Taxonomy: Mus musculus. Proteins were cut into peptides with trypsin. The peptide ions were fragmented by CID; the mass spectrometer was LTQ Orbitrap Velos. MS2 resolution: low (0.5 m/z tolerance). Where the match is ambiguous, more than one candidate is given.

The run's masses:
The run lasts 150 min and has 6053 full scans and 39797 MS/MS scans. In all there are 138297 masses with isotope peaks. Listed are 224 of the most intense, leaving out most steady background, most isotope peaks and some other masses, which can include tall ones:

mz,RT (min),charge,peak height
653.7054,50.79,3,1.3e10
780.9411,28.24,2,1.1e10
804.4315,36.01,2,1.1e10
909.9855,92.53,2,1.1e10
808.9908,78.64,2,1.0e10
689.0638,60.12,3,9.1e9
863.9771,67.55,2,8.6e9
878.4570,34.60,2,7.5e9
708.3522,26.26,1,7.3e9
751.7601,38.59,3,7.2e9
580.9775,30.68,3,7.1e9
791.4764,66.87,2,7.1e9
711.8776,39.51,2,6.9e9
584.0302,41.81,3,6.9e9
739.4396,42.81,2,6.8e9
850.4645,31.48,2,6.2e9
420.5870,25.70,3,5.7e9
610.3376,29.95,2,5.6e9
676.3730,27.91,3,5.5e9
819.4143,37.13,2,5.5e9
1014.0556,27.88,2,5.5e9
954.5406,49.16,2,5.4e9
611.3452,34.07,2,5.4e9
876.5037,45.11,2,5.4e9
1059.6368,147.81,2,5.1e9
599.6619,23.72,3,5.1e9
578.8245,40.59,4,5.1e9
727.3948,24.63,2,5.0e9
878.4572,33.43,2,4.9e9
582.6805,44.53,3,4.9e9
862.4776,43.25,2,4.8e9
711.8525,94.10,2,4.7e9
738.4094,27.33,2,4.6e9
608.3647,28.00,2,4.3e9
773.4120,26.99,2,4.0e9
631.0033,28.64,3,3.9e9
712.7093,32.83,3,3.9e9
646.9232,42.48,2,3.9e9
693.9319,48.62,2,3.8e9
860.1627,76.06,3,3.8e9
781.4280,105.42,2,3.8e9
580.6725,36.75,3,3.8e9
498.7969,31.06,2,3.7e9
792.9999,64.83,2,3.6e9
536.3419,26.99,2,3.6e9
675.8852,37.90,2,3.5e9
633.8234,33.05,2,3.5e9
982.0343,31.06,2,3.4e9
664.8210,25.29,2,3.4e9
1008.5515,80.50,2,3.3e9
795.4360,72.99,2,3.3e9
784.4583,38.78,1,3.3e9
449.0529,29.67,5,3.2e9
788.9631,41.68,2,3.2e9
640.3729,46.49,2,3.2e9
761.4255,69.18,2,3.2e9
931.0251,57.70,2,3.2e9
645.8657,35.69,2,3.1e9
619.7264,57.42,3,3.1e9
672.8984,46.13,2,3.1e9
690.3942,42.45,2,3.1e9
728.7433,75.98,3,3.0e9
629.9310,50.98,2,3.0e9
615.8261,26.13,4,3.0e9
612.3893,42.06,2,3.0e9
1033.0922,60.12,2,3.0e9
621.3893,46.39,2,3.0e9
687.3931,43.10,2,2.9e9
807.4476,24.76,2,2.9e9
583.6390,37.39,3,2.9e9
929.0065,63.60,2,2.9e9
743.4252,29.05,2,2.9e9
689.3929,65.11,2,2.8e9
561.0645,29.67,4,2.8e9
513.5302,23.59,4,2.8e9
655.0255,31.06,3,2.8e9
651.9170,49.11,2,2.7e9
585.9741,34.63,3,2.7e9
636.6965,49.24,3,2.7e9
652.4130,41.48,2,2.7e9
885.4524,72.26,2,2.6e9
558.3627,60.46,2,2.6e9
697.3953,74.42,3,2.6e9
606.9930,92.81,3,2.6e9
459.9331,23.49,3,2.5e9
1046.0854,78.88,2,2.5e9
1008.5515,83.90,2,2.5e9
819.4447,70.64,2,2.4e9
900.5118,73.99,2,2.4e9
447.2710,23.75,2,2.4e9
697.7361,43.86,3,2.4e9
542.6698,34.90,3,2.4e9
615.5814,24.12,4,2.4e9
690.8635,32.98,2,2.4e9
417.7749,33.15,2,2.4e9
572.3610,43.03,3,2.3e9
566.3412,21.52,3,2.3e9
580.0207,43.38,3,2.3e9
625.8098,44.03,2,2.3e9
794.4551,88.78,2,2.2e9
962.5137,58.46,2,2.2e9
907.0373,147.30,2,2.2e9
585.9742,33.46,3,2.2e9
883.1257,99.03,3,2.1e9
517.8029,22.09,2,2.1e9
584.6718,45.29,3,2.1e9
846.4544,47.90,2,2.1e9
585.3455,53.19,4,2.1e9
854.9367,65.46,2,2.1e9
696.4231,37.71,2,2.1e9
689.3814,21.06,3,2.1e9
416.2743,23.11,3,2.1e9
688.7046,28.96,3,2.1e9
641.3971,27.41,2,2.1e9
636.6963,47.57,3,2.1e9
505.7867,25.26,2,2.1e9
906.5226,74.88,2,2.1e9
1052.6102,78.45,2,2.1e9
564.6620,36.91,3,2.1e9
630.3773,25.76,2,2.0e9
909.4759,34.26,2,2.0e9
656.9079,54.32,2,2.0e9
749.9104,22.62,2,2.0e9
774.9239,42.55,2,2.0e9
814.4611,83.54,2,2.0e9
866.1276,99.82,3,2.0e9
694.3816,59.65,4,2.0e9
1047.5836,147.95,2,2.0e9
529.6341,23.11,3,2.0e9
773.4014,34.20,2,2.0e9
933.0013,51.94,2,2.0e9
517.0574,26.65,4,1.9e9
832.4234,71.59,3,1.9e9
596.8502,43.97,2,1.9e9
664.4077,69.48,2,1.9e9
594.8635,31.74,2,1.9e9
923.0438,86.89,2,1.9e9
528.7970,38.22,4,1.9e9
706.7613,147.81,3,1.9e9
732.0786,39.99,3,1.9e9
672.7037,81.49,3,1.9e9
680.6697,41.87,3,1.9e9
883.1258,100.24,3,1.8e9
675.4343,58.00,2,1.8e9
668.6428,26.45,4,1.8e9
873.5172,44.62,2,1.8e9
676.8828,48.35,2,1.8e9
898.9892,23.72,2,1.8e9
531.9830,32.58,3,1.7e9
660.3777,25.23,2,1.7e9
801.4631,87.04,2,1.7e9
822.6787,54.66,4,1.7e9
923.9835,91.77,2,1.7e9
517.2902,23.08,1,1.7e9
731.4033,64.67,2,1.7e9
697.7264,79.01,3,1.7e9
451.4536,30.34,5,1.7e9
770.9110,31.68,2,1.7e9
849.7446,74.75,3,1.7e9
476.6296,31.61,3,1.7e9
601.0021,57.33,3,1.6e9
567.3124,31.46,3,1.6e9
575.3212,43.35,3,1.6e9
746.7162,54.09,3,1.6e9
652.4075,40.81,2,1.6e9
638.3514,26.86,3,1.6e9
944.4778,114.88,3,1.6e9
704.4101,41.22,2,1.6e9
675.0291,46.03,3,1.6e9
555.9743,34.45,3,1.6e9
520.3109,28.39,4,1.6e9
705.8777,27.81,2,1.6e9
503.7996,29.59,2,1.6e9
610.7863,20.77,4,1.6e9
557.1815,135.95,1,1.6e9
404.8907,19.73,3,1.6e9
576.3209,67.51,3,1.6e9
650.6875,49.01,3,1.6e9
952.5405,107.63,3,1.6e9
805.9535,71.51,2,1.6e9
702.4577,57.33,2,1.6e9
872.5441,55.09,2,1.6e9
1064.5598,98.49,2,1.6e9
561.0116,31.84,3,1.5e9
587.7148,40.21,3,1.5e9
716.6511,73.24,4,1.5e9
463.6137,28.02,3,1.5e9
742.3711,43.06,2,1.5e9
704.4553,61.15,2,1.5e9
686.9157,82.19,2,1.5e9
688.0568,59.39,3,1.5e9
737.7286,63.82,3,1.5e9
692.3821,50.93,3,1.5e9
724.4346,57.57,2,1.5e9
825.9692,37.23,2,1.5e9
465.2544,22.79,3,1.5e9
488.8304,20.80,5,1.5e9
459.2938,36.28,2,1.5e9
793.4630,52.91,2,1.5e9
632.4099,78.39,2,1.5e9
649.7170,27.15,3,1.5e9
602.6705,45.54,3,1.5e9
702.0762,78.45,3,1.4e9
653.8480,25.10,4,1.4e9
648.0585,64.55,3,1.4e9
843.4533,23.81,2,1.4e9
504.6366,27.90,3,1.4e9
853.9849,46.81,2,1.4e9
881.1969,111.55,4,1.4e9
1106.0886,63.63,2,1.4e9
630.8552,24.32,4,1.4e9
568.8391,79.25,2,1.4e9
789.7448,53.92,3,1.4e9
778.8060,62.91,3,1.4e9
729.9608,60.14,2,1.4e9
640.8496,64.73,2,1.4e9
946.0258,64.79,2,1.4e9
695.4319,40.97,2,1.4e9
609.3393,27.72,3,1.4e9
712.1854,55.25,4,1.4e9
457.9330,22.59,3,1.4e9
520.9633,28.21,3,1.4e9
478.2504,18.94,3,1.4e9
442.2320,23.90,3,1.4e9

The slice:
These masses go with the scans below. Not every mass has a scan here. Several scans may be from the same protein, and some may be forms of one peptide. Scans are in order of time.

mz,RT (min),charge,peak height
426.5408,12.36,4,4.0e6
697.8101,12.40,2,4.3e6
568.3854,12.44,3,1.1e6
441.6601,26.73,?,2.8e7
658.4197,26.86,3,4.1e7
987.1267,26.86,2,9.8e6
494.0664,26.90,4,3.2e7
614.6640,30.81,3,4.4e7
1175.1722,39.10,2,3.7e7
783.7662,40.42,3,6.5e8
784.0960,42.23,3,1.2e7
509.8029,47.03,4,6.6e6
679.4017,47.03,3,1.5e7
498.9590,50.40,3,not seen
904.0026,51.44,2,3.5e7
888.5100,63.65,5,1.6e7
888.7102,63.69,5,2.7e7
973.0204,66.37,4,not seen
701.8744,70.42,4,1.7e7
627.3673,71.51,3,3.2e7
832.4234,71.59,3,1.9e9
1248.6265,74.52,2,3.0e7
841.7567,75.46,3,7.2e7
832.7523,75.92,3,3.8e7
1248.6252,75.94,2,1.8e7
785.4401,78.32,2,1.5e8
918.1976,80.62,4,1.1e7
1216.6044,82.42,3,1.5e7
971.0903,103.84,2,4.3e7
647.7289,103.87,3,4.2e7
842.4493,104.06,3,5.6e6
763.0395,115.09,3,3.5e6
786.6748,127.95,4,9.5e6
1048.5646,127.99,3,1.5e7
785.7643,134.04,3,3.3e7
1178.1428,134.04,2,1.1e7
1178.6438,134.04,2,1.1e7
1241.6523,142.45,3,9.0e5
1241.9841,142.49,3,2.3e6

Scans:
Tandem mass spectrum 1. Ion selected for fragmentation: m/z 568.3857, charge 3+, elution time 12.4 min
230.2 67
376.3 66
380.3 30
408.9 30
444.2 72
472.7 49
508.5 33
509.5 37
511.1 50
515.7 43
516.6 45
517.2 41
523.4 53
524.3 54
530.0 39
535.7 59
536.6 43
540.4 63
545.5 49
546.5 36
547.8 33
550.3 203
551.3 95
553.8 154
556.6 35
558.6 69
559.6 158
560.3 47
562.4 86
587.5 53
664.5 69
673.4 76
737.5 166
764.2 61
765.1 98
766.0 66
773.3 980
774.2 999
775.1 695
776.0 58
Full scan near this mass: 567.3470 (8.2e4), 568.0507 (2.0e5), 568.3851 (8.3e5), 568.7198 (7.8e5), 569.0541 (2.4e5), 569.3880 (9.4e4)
Possible identities:
* [+229.1629]-K[+229.1629]ATGPGK[+229.1629]K[+229.1629] - 85%
* [+229.1629]-K[+229.1629]GTAPGK[+229.1629]K[+229.1629] - 10%
Different peptides fit this precursor.
Protein: Large ribosomal subunit protein eL14 (Rpl14, Q9CR57)
Interpreted peaks (first sequence): 550.3 (y7-H2O^2+ or y7-NH3^2+) | 562.4 (p-H2O^3+) | 664.5 (b7^2+) | 376.3 (y1) | 587.5 (b1) | 523.4 (y6^2+) | 408.9 (b4^2+)

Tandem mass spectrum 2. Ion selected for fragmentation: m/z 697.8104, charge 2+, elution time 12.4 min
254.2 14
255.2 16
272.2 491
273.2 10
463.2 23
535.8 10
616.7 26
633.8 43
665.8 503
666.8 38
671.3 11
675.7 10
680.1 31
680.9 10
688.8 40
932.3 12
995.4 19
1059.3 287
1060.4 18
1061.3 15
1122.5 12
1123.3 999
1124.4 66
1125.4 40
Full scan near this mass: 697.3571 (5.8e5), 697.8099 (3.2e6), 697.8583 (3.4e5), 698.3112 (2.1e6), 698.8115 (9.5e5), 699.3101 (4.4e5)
Possible identities:
* [+229.1629]-NM[+15.9949]M[+15.9949]AAC[+125.0477]DPR - 60%
* another sequence or form - 40%
Protein: Tubulin beta-3 chain (Tubb3, Q9ERD7) (or a close relative), if the peptide is right
Interpreted peaks: 1123.3 (b7) | 272.2 (y2) | 1124.4 (b7 isotope) | 688.8 (p-H2O^2+) | 463.2 (a2)

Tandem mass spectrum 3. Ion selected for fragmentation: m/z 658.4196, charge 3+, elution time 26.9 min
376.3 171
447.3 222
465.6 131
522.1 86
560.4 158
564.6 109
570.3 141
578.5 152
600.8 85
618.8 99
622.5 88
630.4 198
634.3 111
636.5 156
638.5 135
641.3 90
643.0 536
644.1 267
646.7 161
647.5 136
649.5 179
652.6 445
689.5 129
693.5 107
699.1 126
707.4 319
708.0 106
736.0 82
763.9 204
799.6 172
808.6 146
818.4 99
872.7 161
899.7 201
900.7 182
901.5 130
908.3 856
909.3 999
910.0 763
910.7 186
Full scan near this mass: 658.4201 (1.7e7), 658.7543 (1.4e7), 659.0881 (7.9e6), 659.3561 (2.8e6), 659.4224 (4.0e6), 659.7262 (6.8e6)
Possible identities:
* [+229.1629]-K[+229.1629]RGEILEEIAK[+229.1629] - 99%
Protein: RNA-binding protein 47 (Rbm47, Q91WT8)
Interpreted peaks: 643.0 (b7^2+) | 652.6 (p-H2O^3+) | 707.4 (b8^2+) | 447.3 (y2) | 763.9 (b9^2+) | 799.6 (b10^2+) | 376.3 (y1) | 560.4 (y3) | 578.5 (b6^2+ or y8-H2O^2+) | 465.6 (b4^2+) | 689.5 (y4) | 818.4 (y5) | 522.1 (b5^2+)

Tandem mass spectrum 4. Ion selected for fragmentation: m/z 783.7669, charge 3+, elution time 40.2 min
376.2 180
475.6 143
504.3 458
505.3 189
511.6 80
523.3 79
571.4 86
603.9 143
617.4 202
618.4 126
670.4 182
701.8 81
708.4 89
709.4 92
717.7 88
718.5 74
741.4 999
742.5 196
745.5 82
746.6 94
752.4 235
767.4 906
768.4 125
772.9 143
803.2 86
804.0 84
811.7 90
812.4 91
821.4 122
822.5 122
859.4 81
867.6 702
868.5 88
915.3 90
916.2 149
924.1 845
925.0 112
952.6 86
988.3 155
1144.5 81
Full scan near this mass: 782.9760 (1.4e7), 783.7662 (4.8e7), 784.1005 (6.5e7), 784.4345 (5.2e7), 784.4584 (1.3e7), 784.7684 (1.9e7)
Possible identities:
* [+229.1629]-EIVHIQAGQC[+125.0477]GNQIGAK[+229.1629] - 50%
* [+229.1629]-EIVHLQAGQC[+125.0477]GNQIGAK[+229.1629] - 50%
The I/L forms fit the peaks equally well.
Protein: Tubulin beta-3 chain (Tubb3, Q9ERD7) (or a close relative)
Interpreted peaks (first sequence): 504.3 (y3) | 617.4 (y4) | 505.3 (y3 isotope) | 376.2 (y1) | 821.4 (b5 or y13^2+) | 708.4 (b4) | 717.7 (b10^2+) | 571.4 (b3) | 745.5 (y5) | 859.4 (y6) | 1144.5 (y8)

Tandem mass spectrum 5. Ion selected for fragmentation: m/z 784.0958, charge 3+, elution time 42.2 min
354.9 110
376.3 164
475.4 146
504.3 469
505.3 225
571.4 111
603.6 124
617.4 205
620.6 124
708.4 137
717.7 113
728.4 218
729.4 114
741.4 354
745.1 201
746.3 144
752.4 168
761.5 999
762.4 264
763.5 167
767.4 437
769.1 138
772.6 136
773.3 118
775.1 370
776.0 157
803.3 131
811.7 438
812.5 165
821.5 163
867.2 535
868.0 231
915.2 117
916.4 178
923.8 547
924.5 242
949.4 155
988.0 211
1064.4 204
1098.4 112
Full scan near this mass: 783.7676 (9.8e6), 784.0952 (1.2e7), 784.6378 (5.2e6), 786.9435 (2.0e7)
Possible identities:
* [+229.1629]-EIVHIQAGQ[+0.9840]C[+125.0477]GNQIGAK[+229.1629] - 40%
* [+229.1629]-EIVHLQAGQ[+0.9840]C[+125.0477]GNQIGAK[+229.1629] - 40%
* [+229.1629]-EIVHIQ[+0.9840]AGQC[+125.0477]GNQIGAK[+229.1629] - 10%
Protein: Tubulin beta-3 chain (Tubb3, Q9ERD7) (or a close relative)
Interpreted peaks (first sequence): 923.8 (b14^2+) | 867.2 (b13^2+) | 504.3 (y3) | 728.4 (y5-NH3) | 988.0 (b16^2+) | 617.4 (y4) | 916.4 (y7) | 376.3 (y1) | 821.5 (b5) | 949.4 (b6) | 475.4 (b6^2+) | 708.4 (b4) | 803.3 (b12^2+) | 729.4 (y5-NH3 isotope) | 571.4 (b3) | 354.9 (b4^2+)

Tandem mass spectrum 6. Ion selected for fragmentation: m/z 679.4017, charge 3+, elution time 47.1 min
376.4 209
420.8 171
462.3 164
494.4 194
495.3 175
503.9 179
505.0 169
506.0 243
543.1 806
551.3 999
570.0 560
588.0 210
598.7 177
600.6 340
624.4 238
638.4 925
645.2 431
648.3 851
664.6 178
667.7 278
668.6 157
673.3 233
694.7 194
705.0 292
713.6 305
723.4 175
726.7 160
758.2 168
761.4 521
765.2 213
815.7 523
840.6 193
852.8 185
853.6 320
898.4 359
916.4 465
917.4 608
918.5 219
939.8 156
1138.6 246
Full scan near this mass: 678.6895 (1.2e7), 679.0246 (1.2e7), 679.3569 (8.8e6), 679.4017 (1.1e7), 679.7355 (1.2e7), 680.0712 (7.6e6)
Possible identities:
* [+229.1629]-RLVLEVAQHLGESTVR - 99%
Protein: ATP synthase F(1) complex catalytic subunit beta, mitochondrial (Atp5f1b, P56480)
Interpreted peaks: 551.3 (y15^3+) | 638.4 (b9^2+) | 648.3 (y6) | 570.0 (b8^2+) | 761.4 (y7) | 898.4 (y8) | 1138.6 (b8) | 506.0 (b7^2+) | 673.3 (p-H2O^3+) | 840.6 (b5) | 598.7 (y11^2+) | 723.4 (b11^2+) | 420.8 (b5^2+) | 462.3 (y4) | 939.8 (b6)

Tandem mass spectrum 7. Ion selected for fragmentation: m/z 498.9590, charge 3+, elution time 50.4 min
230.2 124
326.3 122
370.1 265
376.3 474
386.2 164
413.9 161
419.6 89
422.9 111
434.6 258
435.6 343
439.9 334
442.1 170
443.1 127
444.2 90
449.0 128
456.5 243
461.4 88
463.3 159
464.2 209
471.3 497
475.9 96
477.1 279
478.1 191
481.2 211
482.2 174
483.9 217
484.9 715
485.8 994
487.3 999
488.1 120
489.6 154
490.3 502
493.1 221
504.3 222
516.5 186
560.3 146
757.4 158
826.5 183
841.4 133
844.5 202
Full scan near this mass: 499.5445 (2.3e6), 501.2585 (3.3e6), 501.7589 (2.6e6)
Possible identities:
* [+229.1629]-DLLGESFQK[+229.1629] - 99%
Protein: E3 ubiquitin-protein ligase ZNF598 (Znf598, Q80YR4)
Interpreted peaks: 487.3 (b7-H2O^2+ or y2-NH3) | 376.3 (y1) | 434.6 (y5^2+) | 504.3 (y2) | 493.1 (p-H2O^3+) | 844.5 (b6) | 826.5 (b6-H2O) | 413.9 (b6-H2O^2+) | 757.4 (b5) | 560.3 (b8^2+) | 326.3 (y3^2+) | 422.9 (b6^2+)

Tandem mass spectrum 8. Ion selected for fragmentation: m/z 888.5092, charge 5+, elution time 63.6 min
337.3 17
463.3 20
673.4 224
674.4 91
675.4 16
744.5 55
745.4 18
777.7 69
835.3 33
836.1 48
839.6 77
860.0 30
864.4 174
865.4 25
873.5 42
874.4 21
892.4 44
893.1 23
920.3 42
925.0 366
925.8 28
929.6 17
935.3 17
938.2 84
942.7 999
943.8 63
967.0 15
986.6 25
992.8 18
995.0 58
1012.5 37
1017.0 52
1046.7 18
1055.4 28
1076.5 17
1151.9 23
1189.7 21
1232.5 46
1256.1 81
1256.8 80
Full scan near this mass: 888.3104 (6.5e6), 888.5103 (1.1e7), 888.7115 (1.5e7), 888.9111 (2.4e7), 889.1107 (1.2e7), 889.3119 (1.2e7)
Possible identities:
* [+229.1629]-VGSEK[+229.1629]PGATSSPLLPPDHTPK[+229.1629]PSGAEQVLEAPLSK[+229.1629] - 90%
Protein: E3 ubiquitin-protein ligase ZNF598 (Znf598, Q80YR4)
Interpreted peaks: 942.7 (b5-NH3) | 673.4 (y4) | 674.4 (y4 isotope) | 1256.1 (b31^3+) | 943.8 (b5-NH3 isotope) | 744.5 (y5) | 873.5 (y6) | 1055.4 (y16^2+) | 986.6 (y7) | 874.4 (y6 isotope) | 463.3 (y2) | 745.4 (y5 isotope)

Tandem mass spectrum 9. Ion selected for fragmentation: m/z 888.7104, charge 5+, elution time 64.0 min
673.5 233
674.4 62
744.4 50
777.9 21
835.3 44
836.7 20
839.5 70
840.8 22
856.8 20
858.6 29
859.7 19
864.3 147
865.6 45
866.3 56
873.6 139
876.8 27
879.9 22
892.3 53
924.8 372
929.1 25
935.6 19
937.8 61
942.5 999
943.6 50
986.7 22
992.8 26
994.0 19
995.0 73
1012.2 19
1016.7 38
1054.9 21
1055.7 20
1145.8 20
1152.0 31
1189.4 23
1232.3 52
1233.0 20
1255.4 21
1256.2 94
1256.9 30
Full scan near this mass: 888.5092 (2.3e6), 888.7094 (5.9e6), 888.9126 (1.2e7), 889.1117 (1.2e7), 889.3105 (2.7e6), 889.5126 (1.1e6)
Possible identities:
* [+229.1629]-VGSEK[+229.1629]PGATSSPLLPPDHTPK[+229.1629]PSGAEQVLEAPLSK[+229.1629] via the M+1 peak - 90%
Protein: E3 ubiquitin-protein ligase ZNF598 (Znf598, Q80YR4)
Interpreted peaks: 942.5 (b5-NH3) | 673.5 (y4) | 873.6 (y6) | 1256.2 (b31^3+) | 674.4 (y4 isotope) | 943.6 (b5-NH3 isotope) | 744.4 (y5) | 986.7 (y7)

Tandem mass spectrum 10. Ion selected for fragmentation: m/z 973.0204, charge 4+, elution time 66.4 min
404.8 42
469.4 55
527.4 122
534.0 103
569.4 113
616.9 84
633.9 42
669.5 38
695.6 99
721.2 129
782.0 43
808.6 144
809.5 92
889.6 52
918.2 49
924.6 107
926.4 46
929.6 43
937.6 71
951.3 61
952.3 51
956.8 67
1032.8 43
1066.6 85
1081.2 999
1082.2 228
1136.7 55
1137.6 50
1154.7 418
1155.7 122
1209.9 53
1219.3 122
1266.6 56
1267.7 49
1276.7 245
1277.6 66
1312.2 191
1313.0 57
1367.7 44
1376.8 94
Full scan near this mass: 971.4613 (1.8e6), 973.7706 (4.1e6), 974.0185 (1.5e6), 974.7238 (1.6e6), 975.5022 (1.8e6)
Possible identities:
* [+229.1629]-VVVPAIEEAEADEFPTDGEVTAQEEDRK[+229.1629]K[+229.1629] - 99%
Protein: Pescadillo homolog (Pes1, Q9EQ61)
Interpreted peaks: 1081.2 (y15^2+) | 1154.7 (y16^2+) | 1276.7 (y18^2+) | 1312.2 (y19^2+) | 808.6 (b6) | 721.2 (y15^3+) | 1219.3 (y17^2+) | 527.4 (b3) | 569.4 (b9^2+) | 924.6 (y12^2+) | 534.0 (b8^2+) | 695.6 (b5) | 1376.8 (y20^2+) | 809.5 (b6 isotope) | 1066.6 (b8) | 937.6 (b7) | 1266.6 (b10) | 889.6 (y3) | 918.2 (y20^3+) | 1367.7 (y20-H2O^2+) | 1032.8 (y14^2+) | 782.0 (y9^2+) | 404.8 (b6^2+)

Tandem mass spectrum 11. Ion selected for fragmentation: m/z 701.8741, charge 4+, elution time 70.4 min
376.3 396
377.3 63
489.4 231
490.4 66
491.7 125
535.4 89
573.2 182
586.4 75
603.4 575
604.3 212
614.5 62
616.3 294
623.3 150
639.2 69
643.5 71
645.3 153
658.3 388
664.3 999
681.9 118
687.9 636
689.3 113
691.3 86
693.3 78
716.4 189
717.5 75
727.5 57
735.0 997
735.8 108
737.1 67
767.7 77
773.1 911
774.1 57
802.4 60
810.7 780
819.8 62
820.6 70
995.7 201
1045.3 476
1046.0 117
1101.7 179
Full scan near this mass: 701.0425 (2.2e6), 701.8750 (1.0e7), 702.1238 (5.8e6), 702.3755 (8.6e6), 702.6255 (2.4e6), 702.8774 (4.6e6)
Possible identities:
* [+229.1629]-TREGNDLYHEMIES[+27.9949]GVINLK[+229.1629] - 65%
* [+229.1629]-T[+27.9949]REGNDLYHEMIESGVINLK[+229.1629] - 10%
* another sequence or form - 25%
These differ only in where the modification sits.
Protein: ATP synthase F(1) complex catalytic subunit beta, mitochondrial (Atp5f1b, P56480), if the peptide is right
Interpreted peaks (first sequence): 664.3 (b15^3+) | 735.0 (b17^3+) | 773.1 (b18^3+) | 810.7 (b19^3+) | 603.4 (y3) | 1045.3 (b16^2+) | 376.3 (y1) | 658.3 (b9^2+) | 616.3 (b3) | 489.4 (y2) | 604.3 (y3 isotope) | 995.7 (b15^2+) | 716.4 (y4) | 1101.7 (b17^2+) | 645.3 (b14^3+) | 717.5 (y4 isotope) | 586.4 (y3-NH3) | 490.4 (y2 isotope) | 377.3 (y1 isotope)

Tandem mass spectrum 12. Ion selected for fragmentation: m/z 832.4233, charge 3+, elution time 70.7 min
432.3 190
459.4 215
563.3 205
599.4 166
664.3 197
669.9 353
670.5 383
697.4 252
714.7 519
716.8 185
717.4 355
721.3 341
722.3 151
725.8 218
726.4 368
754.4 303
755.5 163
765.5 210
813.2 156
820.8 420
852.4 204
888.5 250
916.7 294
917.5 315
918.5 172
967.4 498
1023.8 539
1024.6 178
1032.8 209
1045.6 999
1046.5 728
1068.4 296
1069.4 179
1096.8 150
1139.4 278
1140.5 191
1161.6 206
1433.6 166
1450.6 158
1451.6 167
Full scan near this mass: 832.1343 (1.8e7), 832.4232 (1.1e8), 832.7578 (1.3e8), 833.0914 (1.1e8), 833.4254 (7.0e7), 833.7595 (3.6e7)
Possible identities:
* [+229.1629]-IPSAVGYQPTLATDMGTMQER - 99%
Protein: ATP synthase F(1) complex catalytic subunit beta, mitochondrial (Atp5f1b, P56480)
Interpreted peaks: 1045.6 (b8) | 1046.5 (b8 isotope) | 1023.8 (b18-H2O^2+) | 714.7 (b12^2+) | 967.4 (y8) | 669.9 (b11-H2O^2+) | 721.3 (y6) | 917.5 (b7) | 754.4 (b6) | 1068.4 (y9) | 916.7 (b16^2+) | 1139.4 (y10) | 697.4 (b5) | 725.8 (y13^2+) | 459.4 (b7^2+) | 1032.8 (b18^2+) | 1161.6 (b20^2+) | 563.3 (y4) | 852.4 (y7) | 664.3 (y5) | 1140.5 (y10 isotope) | 432.3 (y3) | 716.8 (y13-H2O^2+) | 1069.4 (y9 isotope) | 918.5 (b7 isotope) | 1451.6 (y13 isotope) | 755.5 (b6 isotope) | 1450.6 (y13) | 722.3 (y6 isotope) | 1096.8 (b19^2+)

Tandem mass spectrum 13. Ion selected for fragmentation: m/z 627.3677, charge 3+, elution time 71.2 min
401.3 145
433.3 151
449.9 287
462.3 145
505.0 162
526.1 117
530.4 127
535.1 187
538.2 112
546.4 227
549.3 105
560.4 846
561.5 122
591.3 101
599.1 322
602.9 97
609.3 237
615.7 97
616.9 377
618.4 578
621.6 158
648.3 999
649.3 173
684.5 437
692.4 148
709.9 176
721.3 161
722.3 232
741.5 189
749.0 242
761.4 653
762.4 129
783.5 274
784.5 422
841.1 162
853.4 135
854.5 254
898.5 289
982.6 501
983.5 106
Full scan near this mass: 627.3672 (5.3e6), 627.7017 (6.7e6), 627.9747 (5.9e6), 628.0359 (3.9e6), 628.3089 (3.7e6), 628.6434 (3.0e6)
Relative to scan 6, the neutral mass is about 156.10 Da lighter. Recurring here: that scan's y4, y6, y7, y8 and y11^2+. Shifted by that mass, divided by the ion's charge: scan 6's b5 to 684.5 (b4 here), b6 to 783.5 (b5 here), b8 to 982.6 (b7 here), b9^2+ to 560.4 (b8^2+ here).
Possible identities:
* [+229.1629]-LVLEVAQHLGESTVR - 99%
Protein: ATP synthase F(1) complex catalytic subunit beta, mitochondrial (Atp5f1b, P56480)
Interpreted peaks: 648.3 (y6) | 560.4 (b8^2+) | 761.4 (y7) | 982.6 (b7) | 684.5 (b4) | 616.9 (b9^2+) | 599.1 (y11^2+) | 898.5 (y8) | 449.9 (y8^2+) | 783.5 (b5) | 854.5 (b6) | 709.9 (b11^2+) | 649.3 (y6 isotope) | 621.6 (p-H2O^3+) | 462.3 (y4) | 853.4 (b14^2+) | 762.4 (y7 isotope) | 983.5 (b7 isotope) | 549.3 (y10^2+) | 591.3 (y5)

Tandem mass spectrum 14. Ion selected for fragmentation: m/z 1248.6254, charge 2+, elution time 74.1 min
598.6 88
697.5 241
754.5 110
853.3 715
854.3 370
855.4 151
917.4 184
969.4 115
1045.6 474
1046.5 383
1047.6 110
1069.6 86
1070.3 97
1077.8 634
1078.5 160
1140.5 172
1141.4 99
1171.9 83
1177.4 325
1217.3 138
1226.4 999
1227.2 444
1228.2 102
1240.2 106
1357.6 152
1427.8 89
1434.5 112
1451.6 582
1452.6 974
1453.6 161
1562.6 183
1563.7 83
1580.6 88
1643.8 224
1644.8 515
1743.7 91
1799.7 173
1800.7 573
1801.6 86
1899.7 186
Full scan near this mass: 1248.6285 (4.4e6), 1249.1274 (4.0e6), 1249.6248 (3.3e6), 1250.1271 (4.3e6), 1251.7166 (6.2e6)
Compared with scan 12, this peptide measures about 0.99 Da heavier. Recurring here: that scan's b5, b6, b7 and b8.
Possible identities:
* [+229.1629]-IPSAVGYQPTLATDMGTMQ[+0.9840]ER - 80%
* another sequence or form - 20%
Protein: ATP synthase F(1) complex catalytic subunit beta, mitochondrial (Atp5f1b, P56480), if the peptide is right
Interpreted peaks: 853.3 (y7) | 1077.8 (y20^2+) | 1451.6 (y13) | 1045.6 (b8) | 1046.5 (b8 isotope) | 854.3 (y7 isotope) | 697.5 (b5) | 1643.8 (b14) | 917.4 (b7) | 1562.6 (y14-NH3) | 1799.7 (y16) | 1140.5 (y10) | 1434.5 (y13-NH3) | 754.5 (b6) | 1141.4 (y10 isotope) | 1427.8 (b12) | 598.6 (b4) | 1069.6 (y9) | 1563.7 (y14-NH3 isotope)

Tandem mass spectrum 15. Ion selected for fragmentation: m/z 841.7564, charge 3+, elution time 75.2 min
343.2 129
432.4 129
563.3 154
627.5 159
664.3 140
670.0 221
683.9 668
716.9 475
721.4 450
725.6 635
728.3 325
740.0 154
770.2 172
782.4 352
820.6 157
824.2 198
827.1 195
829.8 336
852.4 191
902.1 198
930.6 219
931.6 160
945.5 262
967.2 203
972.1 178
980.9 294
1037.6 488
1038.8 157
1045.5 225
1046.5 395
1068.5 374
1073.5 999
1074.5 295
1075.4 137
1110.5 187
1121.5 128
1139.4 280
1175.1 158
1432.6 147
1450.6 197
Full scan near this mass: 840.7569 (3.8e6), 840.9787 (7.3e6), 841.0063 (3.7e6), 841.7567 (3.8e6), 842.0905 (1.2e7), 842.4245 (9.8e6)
Relative to scan 12, the neutral mass is about 28.00 Da heavier. Shared peaks include scan 12's y4, y5, y6, y7, y8, y9, y10 and y13. Shifted by that mass, divided by the ion's charge: scan 12's b6 to 782.4, b7 to 945.5, b8 to 1073.5, b12^2+ to 728.3, b16^2+ to 930.6.
Possible identities:
* [+229.1629]-IPS[+27.9949]AVGYQPTLATDMGTMQER - 80%
* another sequence or form - 20%
Protein: ATP synthase F(1) complex catalytic subunit beta, mitochondrial (Atp5f1b, P56480), if the peptide is right
Interpreted peaks: 1073.5 (b8) | 683.9 (b11-H2O^2+) | 725.6 (y13^2+ or b5) | 1037.6 (b18-H2O^2+) | 716.9 (y13-H2O^2+) | 721.4 (y6) | 1046.5 (b18^2+) | 1068.5 (y9) | 782.4 (b6) | 728.3 (b12^2+) | 1074.5 (b8 isotope) | 980.9 (b17^2+) | 1139.4 (y10) | 945.5 (b7) | 1045.5 (a8) | 930.6 (b16^2+) | 967.2 (y8) | 902.1 (b15^2+) | 1450.6 (y13) | 852.4 (y7) | 1110.5 (b19^2+) | 972.1 (b17-H2O^2+) | 1175.1 (b20^2+) | 563.3 (y4) | 1432.6 (y13-H2O) | 664.3 (y5) | 432.4 (y3) | 343.2 (b1)

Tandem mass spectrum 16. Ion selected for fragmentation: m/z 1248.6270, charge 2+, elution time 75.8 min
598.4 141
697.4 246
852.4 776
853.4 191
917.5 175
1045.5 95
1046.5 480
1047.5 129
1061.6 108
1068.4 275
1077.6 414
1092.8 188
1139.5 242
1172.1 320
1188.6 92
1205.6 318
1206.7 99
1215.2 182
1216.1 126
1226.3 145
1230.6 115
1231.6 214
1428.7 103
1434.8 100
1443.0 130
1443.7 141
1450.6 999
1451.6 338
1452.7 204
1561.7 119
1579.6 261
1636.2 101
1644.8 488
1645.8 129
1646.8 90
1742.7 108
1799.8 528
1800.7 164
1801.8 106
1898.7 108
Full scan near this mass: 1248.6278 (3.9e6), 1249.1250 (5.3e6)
Against scan 12, this peptide measures about 0.99 Da heavier. Recurring here: scan 12's b5, b7, y7, y9, y10 and y13.
Possible identities:
* [+229.1629]-IPSAVGYQ[+0.9840]PTLATDMGTMQER - 90%
Protein: ATP synthase F(1) complex catalytic subunit beta, mitochondrial (Atp5f1b, P56480)
Interpreted peaks: 1450.6 (y13) | 852.4 (y7) | 1799.8 (y16) | 1644.8 (b14) | 1046.5 (b8) | 1077.6 (y20^2+) | 1451.6 (y13 isotope) | 1068.4 (y9) | 1579.6 (y14) | 697.4 (b5) | 1139.5 (y10) | 853.4 (y7 isotope) | 917.5 (b7) | 1800.7 (y16 isotope) | 598.4 (b4) | 1047.5 (b8 isotope) | 1645.8 (b14 isotope) | 1561.7 (y14-H2O) | 1898.7 (y17) | 1742.7 (y15) | 1428.7 (b12)

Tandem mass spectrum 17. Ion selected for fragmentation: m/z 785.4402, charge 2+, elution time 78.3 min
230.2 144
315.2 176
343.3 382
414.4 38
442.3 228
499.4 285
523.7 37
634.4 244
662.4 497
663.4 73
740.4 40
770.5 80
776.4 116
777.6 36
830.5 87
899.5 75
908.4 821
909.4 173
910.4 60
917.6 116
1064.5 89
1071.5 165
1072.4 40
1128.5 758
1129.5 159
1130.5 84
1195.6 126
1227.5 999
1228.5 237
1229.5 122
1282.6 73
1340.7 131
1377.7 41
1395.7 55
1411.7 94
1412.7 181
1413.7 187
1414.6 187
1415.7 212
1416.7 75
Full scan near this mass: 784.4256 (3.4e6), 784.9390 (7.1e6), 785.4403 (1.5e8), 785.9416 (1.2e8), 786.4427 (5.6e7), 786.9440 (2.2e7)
Possible identities:
* [+229.1629]-IVGYPASFMSLR - 99%
Protein: All trans-polyprenyl-diphosphate synthase PDSS2 (Pdss2, Q33DR3)
Interpreted peaks: 1227.5 (y11) | 908.4 (y8) | 1128.5 (y10) | 662.4 (b4) | 343.3 (b1) | 499.4 (b3) | 634.4 (a4) | 1228.5 (y11 isotope) | 442.3 (b2) | 315.2 (a1) | 909.4 (y8 isotope) | 1071.5 (y9) | 1129.5 (y10 isotope) | 1195.6 (b9) | 917.6 (b7) | 776.4 (p-H2O^2+) | 1064.5 (b8) | 830.5 (b6) | 899.5 (b7-H2O) | 663.4 (b4 isotope) | 1282.6 (b10) | 1395.7 (b11) | 1377.7 (b11-H2O) | 740.4 (y6) | 1072.4 (y9 isotope) | 414.4 (a2)

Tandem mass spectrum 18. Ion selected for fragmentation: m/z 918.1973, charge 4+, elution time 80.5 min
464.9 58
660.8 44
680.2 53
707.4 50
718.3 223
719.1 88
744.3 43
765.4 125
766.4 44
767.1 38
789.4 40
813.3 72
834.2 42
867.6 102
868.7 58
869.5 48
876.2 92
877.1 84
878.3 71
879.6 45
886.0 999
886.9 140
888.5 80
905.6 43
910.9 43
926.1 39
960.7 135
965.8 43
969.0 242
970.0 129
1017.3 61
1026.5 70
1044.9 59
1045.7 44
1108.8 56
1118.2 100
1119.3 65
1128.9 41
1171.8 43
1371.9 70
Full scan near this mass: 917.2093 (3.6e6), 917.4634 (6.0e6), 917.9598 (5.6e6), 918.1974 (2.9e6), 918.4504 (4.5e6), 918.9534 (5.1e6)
Possible identities:
* [+229.1629]-K[+229.1629]PEDWDEEMDGEWEPPVIQNPEYK[+229.1629] and a sodium ion in place of a proton (+21.982 Da), position not fixed by the fragments - 40%
* another sequence or form - 60%
Protein: Calreticulin (Calr, P14211), if the peptide is right
Interpreted peaks: 969.0 (y14^2+) | 960.7 (b12^2+) | 765.4 (y4) | 867.6 (b10^2+ or y12-NH3^2+) | 876.2 (y12^2+) | 1026.5 (y15^2+) | 1371.9 (y20^2+) | 464.9 (b4^2+) | 707.4 (y10^2+) | 879.6 (y5) | 766.4 (y4 isotope) | 744.3 (b8^2+)

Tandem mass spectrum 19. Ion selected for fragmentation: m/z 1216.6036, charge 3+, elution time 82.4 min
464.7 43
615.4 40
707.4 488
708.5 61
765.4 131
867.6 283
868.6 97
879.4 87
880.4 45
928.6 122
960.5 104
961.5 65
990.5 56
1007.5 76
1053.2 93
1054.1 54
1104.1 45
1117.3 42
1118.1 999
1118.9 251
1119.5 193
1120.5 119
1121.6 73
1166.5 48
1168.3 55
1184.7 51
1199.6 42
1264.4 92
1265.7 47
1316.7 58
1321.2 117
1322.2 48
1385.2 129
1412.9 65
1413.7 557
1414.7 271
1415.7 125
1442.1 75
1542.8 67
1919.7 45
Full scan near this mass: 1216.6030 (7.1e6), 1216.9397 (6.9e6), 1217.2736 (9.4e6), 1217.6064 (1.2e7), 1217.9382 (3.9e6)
Possible identities:
* [+229.1629]-K[+229.1629]PEDWDEEMDGEWEPPVIQNPEYK[+229.1629] - 90%
Protein: Calreticulin (Calr, P14211)
Interpreted peaks: 1118.1 (b14^2+) | 1413.7 (y10) | 707.4 (y10^2+) | 867.6 (b10^2+) | 1414.7 (y10 isotope) | 765.4 (y4) | 1385.2 (b19^2+) | 928.6 (b4) | 1321.2 (b18^2+) | 960.5 (b12^2+) | 1053.2 (b13^2+) | 1264.4 (b17^2+) | 879.4 (y5) | 1007.5 (y6) | 1442.1 (b20^2+) | 1542.8 (y11) | 1316.7 (y9) | 990.5 (y6-NH3) | 1166.5 (b15^2+) | 1919.7 (b12) | 880.4 (y5 isotope) | 464.7 (b4^2+) | 615.4 (b6^2+)

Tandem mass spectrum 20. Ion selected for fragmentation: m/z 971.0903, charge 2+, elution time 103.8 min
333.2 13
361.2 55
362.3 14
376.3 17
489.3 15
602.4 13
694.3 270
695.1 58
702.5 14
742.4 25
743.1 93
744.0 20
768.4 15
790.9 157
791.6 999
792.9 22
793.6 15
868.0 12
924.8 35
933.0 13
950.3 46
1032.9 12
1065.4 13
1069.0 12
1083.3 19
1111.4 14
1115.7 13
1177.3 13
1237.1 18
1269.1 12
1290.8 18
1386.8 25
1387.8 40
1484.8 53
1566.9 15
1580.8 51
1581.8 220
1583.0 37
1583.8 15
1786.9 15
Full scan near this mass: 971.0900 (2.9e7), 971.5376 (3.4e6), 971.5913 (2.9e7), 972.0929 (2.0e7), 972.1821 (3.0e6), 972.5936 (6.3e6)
Possible identities:
* [+229.1629]-MPPPPGFSTVVLLK[+229.1629] - 90%
Protein: E3 ubiquitin-protein ligase ZNF598 (Znf598, Q80YR4)
Interpreted peaks: 694.3 (y11^2+) | 790.9 (y13^2+) | 361.2 (b1) | 1580.8 (y13) | 742.4 (y12^2+) | 1386.8 (y11) | 376.3 (y1) | 489.3 (y2) | 362.3 (b1 isotope) | 602.4 (y3)

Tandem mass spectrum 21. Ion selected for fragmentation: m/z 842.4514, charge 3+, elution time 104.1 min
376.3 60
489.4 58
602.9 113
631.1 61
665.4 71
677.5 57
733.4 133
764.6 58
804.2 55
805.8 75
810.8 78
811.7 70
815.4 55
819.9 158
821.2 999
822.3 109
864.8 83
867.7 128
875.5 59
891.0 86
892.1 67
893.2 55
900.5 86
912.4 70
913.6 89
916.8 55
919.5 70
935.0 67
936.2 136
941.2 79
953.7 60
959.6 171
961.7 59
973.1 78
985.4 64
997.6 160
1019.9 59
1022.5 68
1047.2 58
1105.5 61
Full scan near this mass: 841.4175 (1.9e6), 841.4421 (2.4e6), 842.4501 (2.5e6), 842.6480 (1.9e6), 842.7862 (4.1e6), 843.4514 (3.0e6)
Possible identities:
* [+229.1629]-FLS[+27.9949]QPFQVAEVFTGHM[+15.9949]GK[+229.1629] - 35%
* another sequence or form - 65%
Protein: ATP synthase F(1) complex catalytic subunit beta, mitochondrial (Atp5f1b, P56480), if the peptide is right
Interpreted peaks: 959.6 (b6-H2O) | 733.4 (b4) | 867.7 (b13-H2O^2+) | 602.9 (b8^2+) | 1022.5 (y7) | 1105.5 (b7) | 376.3 (y1) | 875.5 (y6) | 1047.2 (b16^2+)

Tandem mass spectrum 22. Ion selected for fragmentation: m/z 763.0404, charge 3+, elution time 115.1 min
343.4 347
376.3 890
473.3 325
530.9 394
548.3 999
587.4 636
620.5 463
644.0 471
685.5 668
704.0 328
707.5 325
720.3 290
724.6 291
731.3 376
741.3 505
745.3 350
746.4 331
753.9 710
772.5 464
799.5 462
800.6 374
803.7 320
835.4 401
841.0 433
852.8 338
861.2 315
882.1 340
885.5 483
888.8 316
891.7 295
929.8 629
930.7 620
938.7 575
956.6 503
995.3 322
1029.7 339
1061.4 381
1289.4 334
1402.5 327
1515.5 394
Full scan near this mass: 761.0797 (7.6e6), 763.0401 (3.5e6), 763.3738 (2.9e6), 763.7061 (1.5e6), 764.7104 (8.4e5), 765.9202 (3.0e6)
Possible identities:
* [+229.1629]-DC[+125.0477]FIC[+125.0477]C[+125.0477]ILSHGDK[+229.1629] - 99%
Protein: Caspase-8 (Casp8, O89110)
Interpreted peaks: 548.3 (y3) | 376.3 (y1) | 685.5 (y4) | 956.6 (b12^2+) | 885.5 (y6) | 772.5 (y5) | 1061.4 (b5) | 1289.4 (b6) | 720.3 (b3)

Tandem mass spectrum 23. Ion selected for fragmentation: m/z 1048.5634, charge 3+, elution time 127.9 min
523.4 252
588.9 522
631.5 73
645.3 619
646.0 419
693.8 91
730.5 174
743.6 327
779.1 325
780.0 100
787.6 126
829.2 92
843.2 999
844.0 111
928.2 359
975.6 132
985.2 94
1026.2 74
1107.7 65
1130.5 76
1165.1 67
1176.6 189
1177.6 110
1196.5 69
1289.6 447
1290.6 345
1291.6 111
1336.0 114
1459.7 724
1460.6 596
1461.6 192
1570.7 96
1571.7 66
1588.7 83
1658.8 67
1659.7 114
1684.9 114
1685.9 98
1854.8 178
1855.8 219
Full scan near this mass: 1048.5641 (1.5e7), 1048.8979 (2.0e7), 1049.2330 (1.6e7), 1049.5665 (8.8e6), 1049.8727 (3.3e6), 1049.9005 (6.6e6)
Possible identities:
* [+229.1629]-K[+229.1629]QNSEMIPVAQPSVMDDIEVWLR - 99%
Protein: TOM1-like protein 2 (Tom1l2, Q5SRX1)
Interpreted peaks: 843.2 (b11^2+) | 1459.7 (y12) | 645.3 (b7^2+) | 1460.6 (y12 isotope) | 588.9 (b6^2+ or y9^2+) | 1289.6 (b7) | 928.2 (y16^2+) | 1290.6 (b7 isotope) | 743.6 (b9^2+) | 779.1 (b10^2+) | 523.4 (b5^2+ or y8^2+) | 1855.8 (y16 isotope) | 1176.6 (y9 or b6) | 1854.8 (y16) | 730.5 (y12^2+) | 975.6 (b14-H2O^2+ or y17-H2O^2+) | 1336.0 (b20^2+) | 1684.9 (b11) | 1685.9 (b11 isotope) | 1570.7 (y13-NH3) | 693.8 (b8^2+) | 1658.8 (y14) | 1165.1 (b17^2+) | 1571.7 (y13-NH3 isotope) | 1107.7 (b16^2+)

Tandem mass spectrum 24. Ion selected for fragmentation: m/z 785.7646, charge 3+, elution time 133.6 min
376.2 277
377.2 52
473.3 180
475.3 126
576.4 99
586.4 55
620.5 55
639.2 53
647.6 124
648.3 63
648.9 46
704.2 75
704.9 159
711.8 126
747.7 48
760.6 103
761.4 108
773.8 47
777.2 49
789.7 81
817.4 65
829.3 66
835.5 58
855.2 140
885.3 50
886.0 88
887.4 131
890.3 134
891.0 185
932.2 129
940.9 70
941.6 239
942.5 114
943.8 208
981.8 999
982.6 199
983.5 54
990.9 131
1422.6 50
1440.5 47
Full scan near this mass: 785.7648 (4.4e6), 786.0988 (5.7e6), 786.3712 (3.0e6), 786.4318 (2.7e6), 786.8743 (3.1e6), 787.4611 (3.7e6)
Possible identities:
* [+229.1629]-NYIPDEADFLLGMATVK[+229.1629] - 90%
Protein: Caspase-8 (Casp8, O89110)
Interpreted peaks: 981.8 (b16-H2O^2+) | 376.2 (y1) | 855.2 (b13^2+) | 890.3 (b14^2+) | 990.9 (b16^2+) | 932.2 (b15-H2O^2+) | 475.3 (y2) | 647.6 (y4) | 760.6 (y5-H2O or b11^2+) | 576.4 (y3) | 789.7 (b12^2+) | 704.2 (b10^2+) | 940.9 (b15^2+) | 817.4 (y6-H2O) | 835.5 (y6) | 620.5 (b3) | 377.2 (y1 isotope)

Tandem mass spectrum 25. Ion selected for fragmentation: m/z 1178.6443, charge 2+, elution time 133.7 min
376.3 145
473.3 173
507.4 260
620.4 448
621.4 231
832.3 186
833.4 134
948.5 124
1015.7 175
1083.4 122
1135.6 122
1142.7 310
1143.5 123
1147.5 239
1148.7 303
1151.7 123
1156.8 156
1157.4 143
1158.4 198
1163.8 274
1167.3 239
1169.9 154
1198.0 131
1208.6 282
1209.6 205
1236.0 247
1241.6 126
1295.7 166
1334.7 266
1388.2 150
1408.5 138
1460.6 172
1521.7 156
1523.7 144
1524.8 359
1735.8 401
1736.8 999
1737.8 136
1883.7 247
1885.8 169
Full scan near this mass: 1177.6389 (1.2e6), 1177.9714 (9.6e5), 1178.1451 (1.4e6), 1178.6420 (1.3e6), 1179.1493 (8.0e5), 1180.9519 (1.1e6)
Possible identities:
* [+229.1629]-NYIPDEADFLLGMATVK[+229.1629] via the M+1 peak - 70%
* another sequence or form - 30%
Protein: Caspase-8 (Casp8, O89110), if the peptide is right
Interpreted peaks: 620.4 (b3) | 1735.8 (y14) | 1208.6 (y9) | 507.4 (b2) | 1147.5 (b8) | 621.4 (b3 isotope) | 1209.6 (y9 isotope) | 832.3 (b5) | 376.3 (y1) | 1523.7 (y12) | 948.5 (y7)

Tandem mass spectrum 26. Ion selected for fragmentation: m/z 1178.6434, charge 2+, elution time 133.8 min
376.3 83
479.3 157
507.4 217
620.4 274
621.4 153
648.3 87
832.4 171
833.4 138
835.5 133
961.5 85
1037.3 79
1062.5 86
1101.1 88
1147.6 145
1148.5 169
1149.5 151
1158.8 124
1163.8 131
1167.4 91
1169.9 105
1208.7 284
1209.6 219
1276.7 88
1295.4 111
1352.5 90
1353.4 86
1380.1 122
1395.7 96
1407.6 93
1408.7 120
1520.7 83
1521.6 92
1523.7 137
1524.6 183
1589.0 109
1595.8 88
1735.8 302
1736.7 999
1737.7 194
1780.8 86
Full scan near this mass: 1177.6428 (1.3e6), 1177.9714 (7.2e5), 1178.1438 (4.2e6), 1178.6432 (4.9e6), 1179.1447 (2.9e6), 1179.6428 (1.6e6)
Possible identities:
* [+229.1629]-NYIPDEADFLLGMATVK[+229.1629] via the M+1 peak - 99%
Protein: Caspase-8 (Casp8, O89110)
Interpreted peaks: 1735.8 (y14) | 1208.7 (y9) | 620.4 (b3) | 1209.6 (y9 isotope) | 507.4 (b2) | 832.4 (b5) | 479.3 (a2) | 1147.6 (b8) | 1523.7 (y12) | 835.5 (y6) | 1407.6 (b10) | 1521.6 (b11 isotope) | 1276.7 (b9-H2O) | 961.5 (b6) | 1520.7 (b11) | 376.3 (y1)

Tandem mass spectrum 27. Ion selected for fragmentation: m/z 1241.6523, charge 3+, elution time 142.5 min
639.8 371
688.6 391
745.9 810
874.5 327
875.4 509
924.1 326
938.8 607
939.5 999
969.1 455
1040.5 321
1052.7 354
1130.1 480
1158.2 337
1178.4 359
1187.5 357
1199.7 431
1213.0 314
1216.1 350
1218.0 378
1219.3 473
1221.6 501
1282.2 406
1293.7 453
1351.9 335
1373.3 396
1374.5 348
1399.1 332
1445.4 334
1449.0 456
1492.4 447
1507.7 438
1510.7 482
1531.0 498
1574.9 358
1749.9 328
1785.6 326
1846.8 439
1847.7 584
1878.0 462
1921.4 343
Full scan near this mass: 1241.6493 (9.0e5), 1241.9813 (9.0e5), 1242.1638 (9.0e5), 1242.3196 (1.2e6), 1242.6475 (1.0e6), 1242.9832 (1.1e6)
Possible identities:
* [+229.1629]-IQLWGHQIAVDWAEPEIDVDEDVMQTVK[+229.1629] - 90%
Protein: RNA-binding protein 47 (Rbm47, Q91WT8)
Interpreted peaks: 939.5 (b14^2+) | 745.9 (b11^2+) | 1847.7 (y14 isotope) | 875.4 (y13^2+) | 1510.7 (b24^2+) | 1449.0 (y23^2+) | 1293.7 (y9) | 1846.8 (y14) | 1507.7 (y11) | 688.6 (b10^2+) | 1178.4 (y8) | 1749.9 (y13) | 874.5 (b13^2+) | 924.1 (y14^2+)

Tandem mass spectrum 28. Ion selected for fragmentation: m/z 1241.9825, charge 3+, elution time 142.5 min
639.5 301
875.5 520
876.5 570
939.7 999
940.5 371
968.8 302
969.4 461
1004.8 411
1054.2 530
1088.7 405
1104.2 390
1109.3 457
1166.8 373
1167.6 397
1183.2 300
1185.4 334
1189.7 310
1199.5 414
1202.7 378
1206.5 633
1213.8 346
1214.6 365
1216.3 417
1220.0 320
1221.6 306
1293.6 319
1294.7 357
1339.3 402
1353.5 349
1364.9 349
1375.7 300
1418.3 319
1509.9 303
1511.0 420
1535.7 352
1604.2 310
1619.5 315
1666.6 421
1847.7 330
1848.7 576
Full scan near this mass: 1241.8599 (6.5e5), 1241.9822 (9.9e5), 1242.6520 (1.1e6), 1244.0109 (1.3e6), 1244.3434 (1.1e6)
Possible identities:
* [+229.1629]-PTLM[+15.9949]PTC[+125.0477]VAFC[+125.0477]SILFLTLATGC[+125.0477]QAFPK[+229.1629] via the M+1 peak - 15%
* [+229.1629]-IQLWGHQ[+0.9840]IAVDWAEPEIDVDEDVMQTVK[+229.1629] - 5%
* [+229.1629]-IQ[+0.9840]LWGHQIAVDWAEPEIDVDEDVMQTVK[+229.1629] - 5%
* another sequence or form - 75%
Interpreted peaks (first sequence): 1167.6 (b17^2+) | 1213.8 (b8) | 1220.0 (y18^2+)

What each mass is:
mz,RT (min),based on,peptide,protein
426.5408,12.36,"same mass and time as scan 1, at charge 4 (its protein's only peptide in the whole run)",[+229.1629]-K[+229.1629]ATGPGK[+229.1629]K[+229.1629],Rpl14 (rests on one peptide)
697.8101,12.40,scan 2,[+229.1629]-NM[+15.9949]M[+15.9949]AAC[+125.0477]DPR (uncertain),"Tubb3 (or a close relative), if the peptide is right"
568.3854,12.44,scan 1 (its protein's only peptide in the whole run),[+229.1629]-K[+229.1629]ATGPGK[+229.1629]K[+229.1629],Rpl14 (rests on one peptide)
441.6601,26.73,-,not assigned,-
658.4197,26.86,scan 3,[+229.1629]-K[+229.1629]RGEILEEIAK[+229.1629],Rbm47
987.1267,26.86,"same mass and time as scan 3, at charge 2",[+229.1629]-K[+229.1629]RGEILEEIAK[+229.1629],Rbm47
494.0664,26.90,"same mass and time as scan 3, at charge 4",[+229.1629]-K[+229.1629]RGEILEEIAK[+229.1629],Rbm47
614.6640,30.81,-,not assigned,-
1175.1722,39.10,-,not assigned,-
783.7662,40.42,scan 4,[+229.1629]-EIVHIQAGQC[+125.0477]GNQIGAK[+229.1629] (I or L uncertain),Tubb3 (or a close relative)
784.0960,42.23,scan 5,[+229.1629]-EIVHIQAGQ[+0.9840]C[+125.0477]GNQIGAK[+229.1629] (site uncertain),Tubb3 (or a close relative)
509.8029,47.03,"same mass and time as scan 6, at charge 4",[+229.1629]-RLVLEVAQHLGESTVR,Atp5f1b
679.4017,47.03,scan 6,[+229.1629]-RLVLEVAQHLGESTVR,Atp5f1b
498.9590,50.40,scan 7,[+229.1629]-DLLGESFQK[+229.1629],Znf598
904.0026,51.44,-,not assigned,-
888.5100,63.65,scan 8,[+229.1629]-VGSEK[+229.1629]PGATSSPLLPPDHTPK[+229.1629]PSGAEQVLEAPLSK[+229.1629],Znf598
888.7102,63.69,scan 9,[+229.1629]-VGSEK[+229.1629]PGATSSPLLPPDHTPK[+229.1629]PSGAEQVLEAPLSK[+229.1629] via the M+1 peak,Znf598
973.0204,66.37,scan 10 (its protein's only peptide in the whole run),[+229.1629]-VVVPAIEEAEADEFPTDGEVTAQEEDRK[+229.1629]K[+229.1629],Pes1 (rests on one peptide)
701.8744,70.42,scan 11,[+229.1629]-TREGNDLYHEMIES[+27.9949]GVINLK[+229.1629] (uncertain),"Atp5f1b, if the peptide is right"
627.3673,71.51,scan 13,[+229.1629]-LVLEVAQHLGESTVR,Atp5f1b
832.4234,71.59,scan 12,[+229.1629]-IPSAVGYQPTLATDMGTMQER,Atp5f1b
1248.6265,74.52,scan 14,[+229.1629]-IPSAVGYQPTLATDMGTMQ[+0.9840]ER (uncertain),"Atp5f1b, if the peptide is right"
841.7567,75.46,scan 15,[+229.1629]-IPS[+27.9949]AVGYQPTLATDMGTMQER (uncertain),"Atp5f1b, if the peptide is right"
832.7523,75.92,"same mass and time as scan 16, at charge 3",[+229.1629]-IPSAVGYQ[+0.9840]PTLATDMGTMQER,Atp5f1b
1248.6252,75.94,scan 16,[+229.1629]-IPSAVGYQ[+0.9840]PTLATDMGTMQER,Atp5f1b
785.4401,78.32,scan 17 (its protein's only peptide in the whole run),[+229.1629]-IVGYPASFMSLR,Pdss2 (rests on one peptide)
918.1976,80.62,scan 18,[+229.1629]-K[+229.1629]PEDWDEEMDGEWEPPVIQNPEYK[+229.1629] with a sodium ion in place of a proton (+21.982 Da); the site is not settled (only a guess),"Calr, if the peptide is right"
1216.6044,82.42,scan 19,[+229.1629]-K[+229.1629]PEDWDEEMDGEWEPPVIQNPEYK[+229.1629],Calr
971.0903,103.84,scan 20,[+229.1629]-MPPPPGFSTVVLLK[+229.1629],Znf598
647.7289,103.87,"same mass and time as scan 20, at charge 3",[+229.1629]-MPPPPGFSTVVLLK[+229.1629],Znf598
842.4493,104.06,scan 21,[+229.1629]-FLS[+27.9949]QPFQVAEVFTGHM[+15.9949]GK[+229.1629] (only a guess),"Atp5f1b, if the peptide is right"
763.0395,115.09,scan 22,[+229.1629]-DC[+125.0477]FIC[+125.0477]C[+125.0477]ILSHGDK[+229.1629],Casp8
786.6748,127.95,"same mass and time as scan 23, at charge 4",[+229.1629]-K[+229.1629]QNSEMIPVAQPSVMDDIEVWLR,Tom1l2
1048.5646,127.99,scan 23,[+229.1629]-K[+229.1629]QNSEMIPVAQPSVMDDIEVWLR,Tom1l2
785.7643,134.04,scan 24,[+229.1629]-NYIPDEADFLLGMATVK[+229.1629],Casp8
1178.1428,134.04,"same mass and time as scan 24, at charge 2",[+229.1629]-NYIPDEADFLLGMATVK[+229.1629],Casp8
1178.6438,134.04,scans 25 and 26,[+229.1629]-NYIPDEADFLLGMATVK[+229.1629] via the M+1 peak,Casp8
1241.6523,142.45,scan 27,[+229.1629]-IQLWGHQIAVDWAEPEIDVDEDVMQTVK[+229.1629],Rbm47
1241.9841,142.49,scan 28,[+229.1629]-PTLM[+15.9949]PTC[+125.0477]VAFC[+125.0477]SILFLTLATGC[+125.0477]QAFPK[+229.1629] via the M+1 peak (only a guess),-

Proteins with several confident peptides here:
- Scans 3 and 27: 2 peptides of RNA-binding protein 47 (Rbm47, Q91WT8). These scans cover residues 163-173 and 219-246 of its 590 residues.
- Scans 6, 12, 13 and 16: 3 peptides of ATP synthase F(1) complex catalytic subunit beta, mitochondrial (Atp5f1b, P56480). These scans cover residues 94-109 and 325-345 of its 529 residues. Scans 11, 14, 15 and 21 may belong here too.
- Scans 7, 8, 9 and 20: 3 peptides of E3 ubiquitin-protein ligase ZNF598 (Znf598, Q80YR4). These scans cover residues 588-622, 678-691 and 805-813 of its 908 residues.
- Scans 22, 24 and 26: 2 peptides of Caspase-8 (Casp8, O89110). These scans cover residues 310-322 and 393-409 of its 480 residues. Scan 25 may belong here too.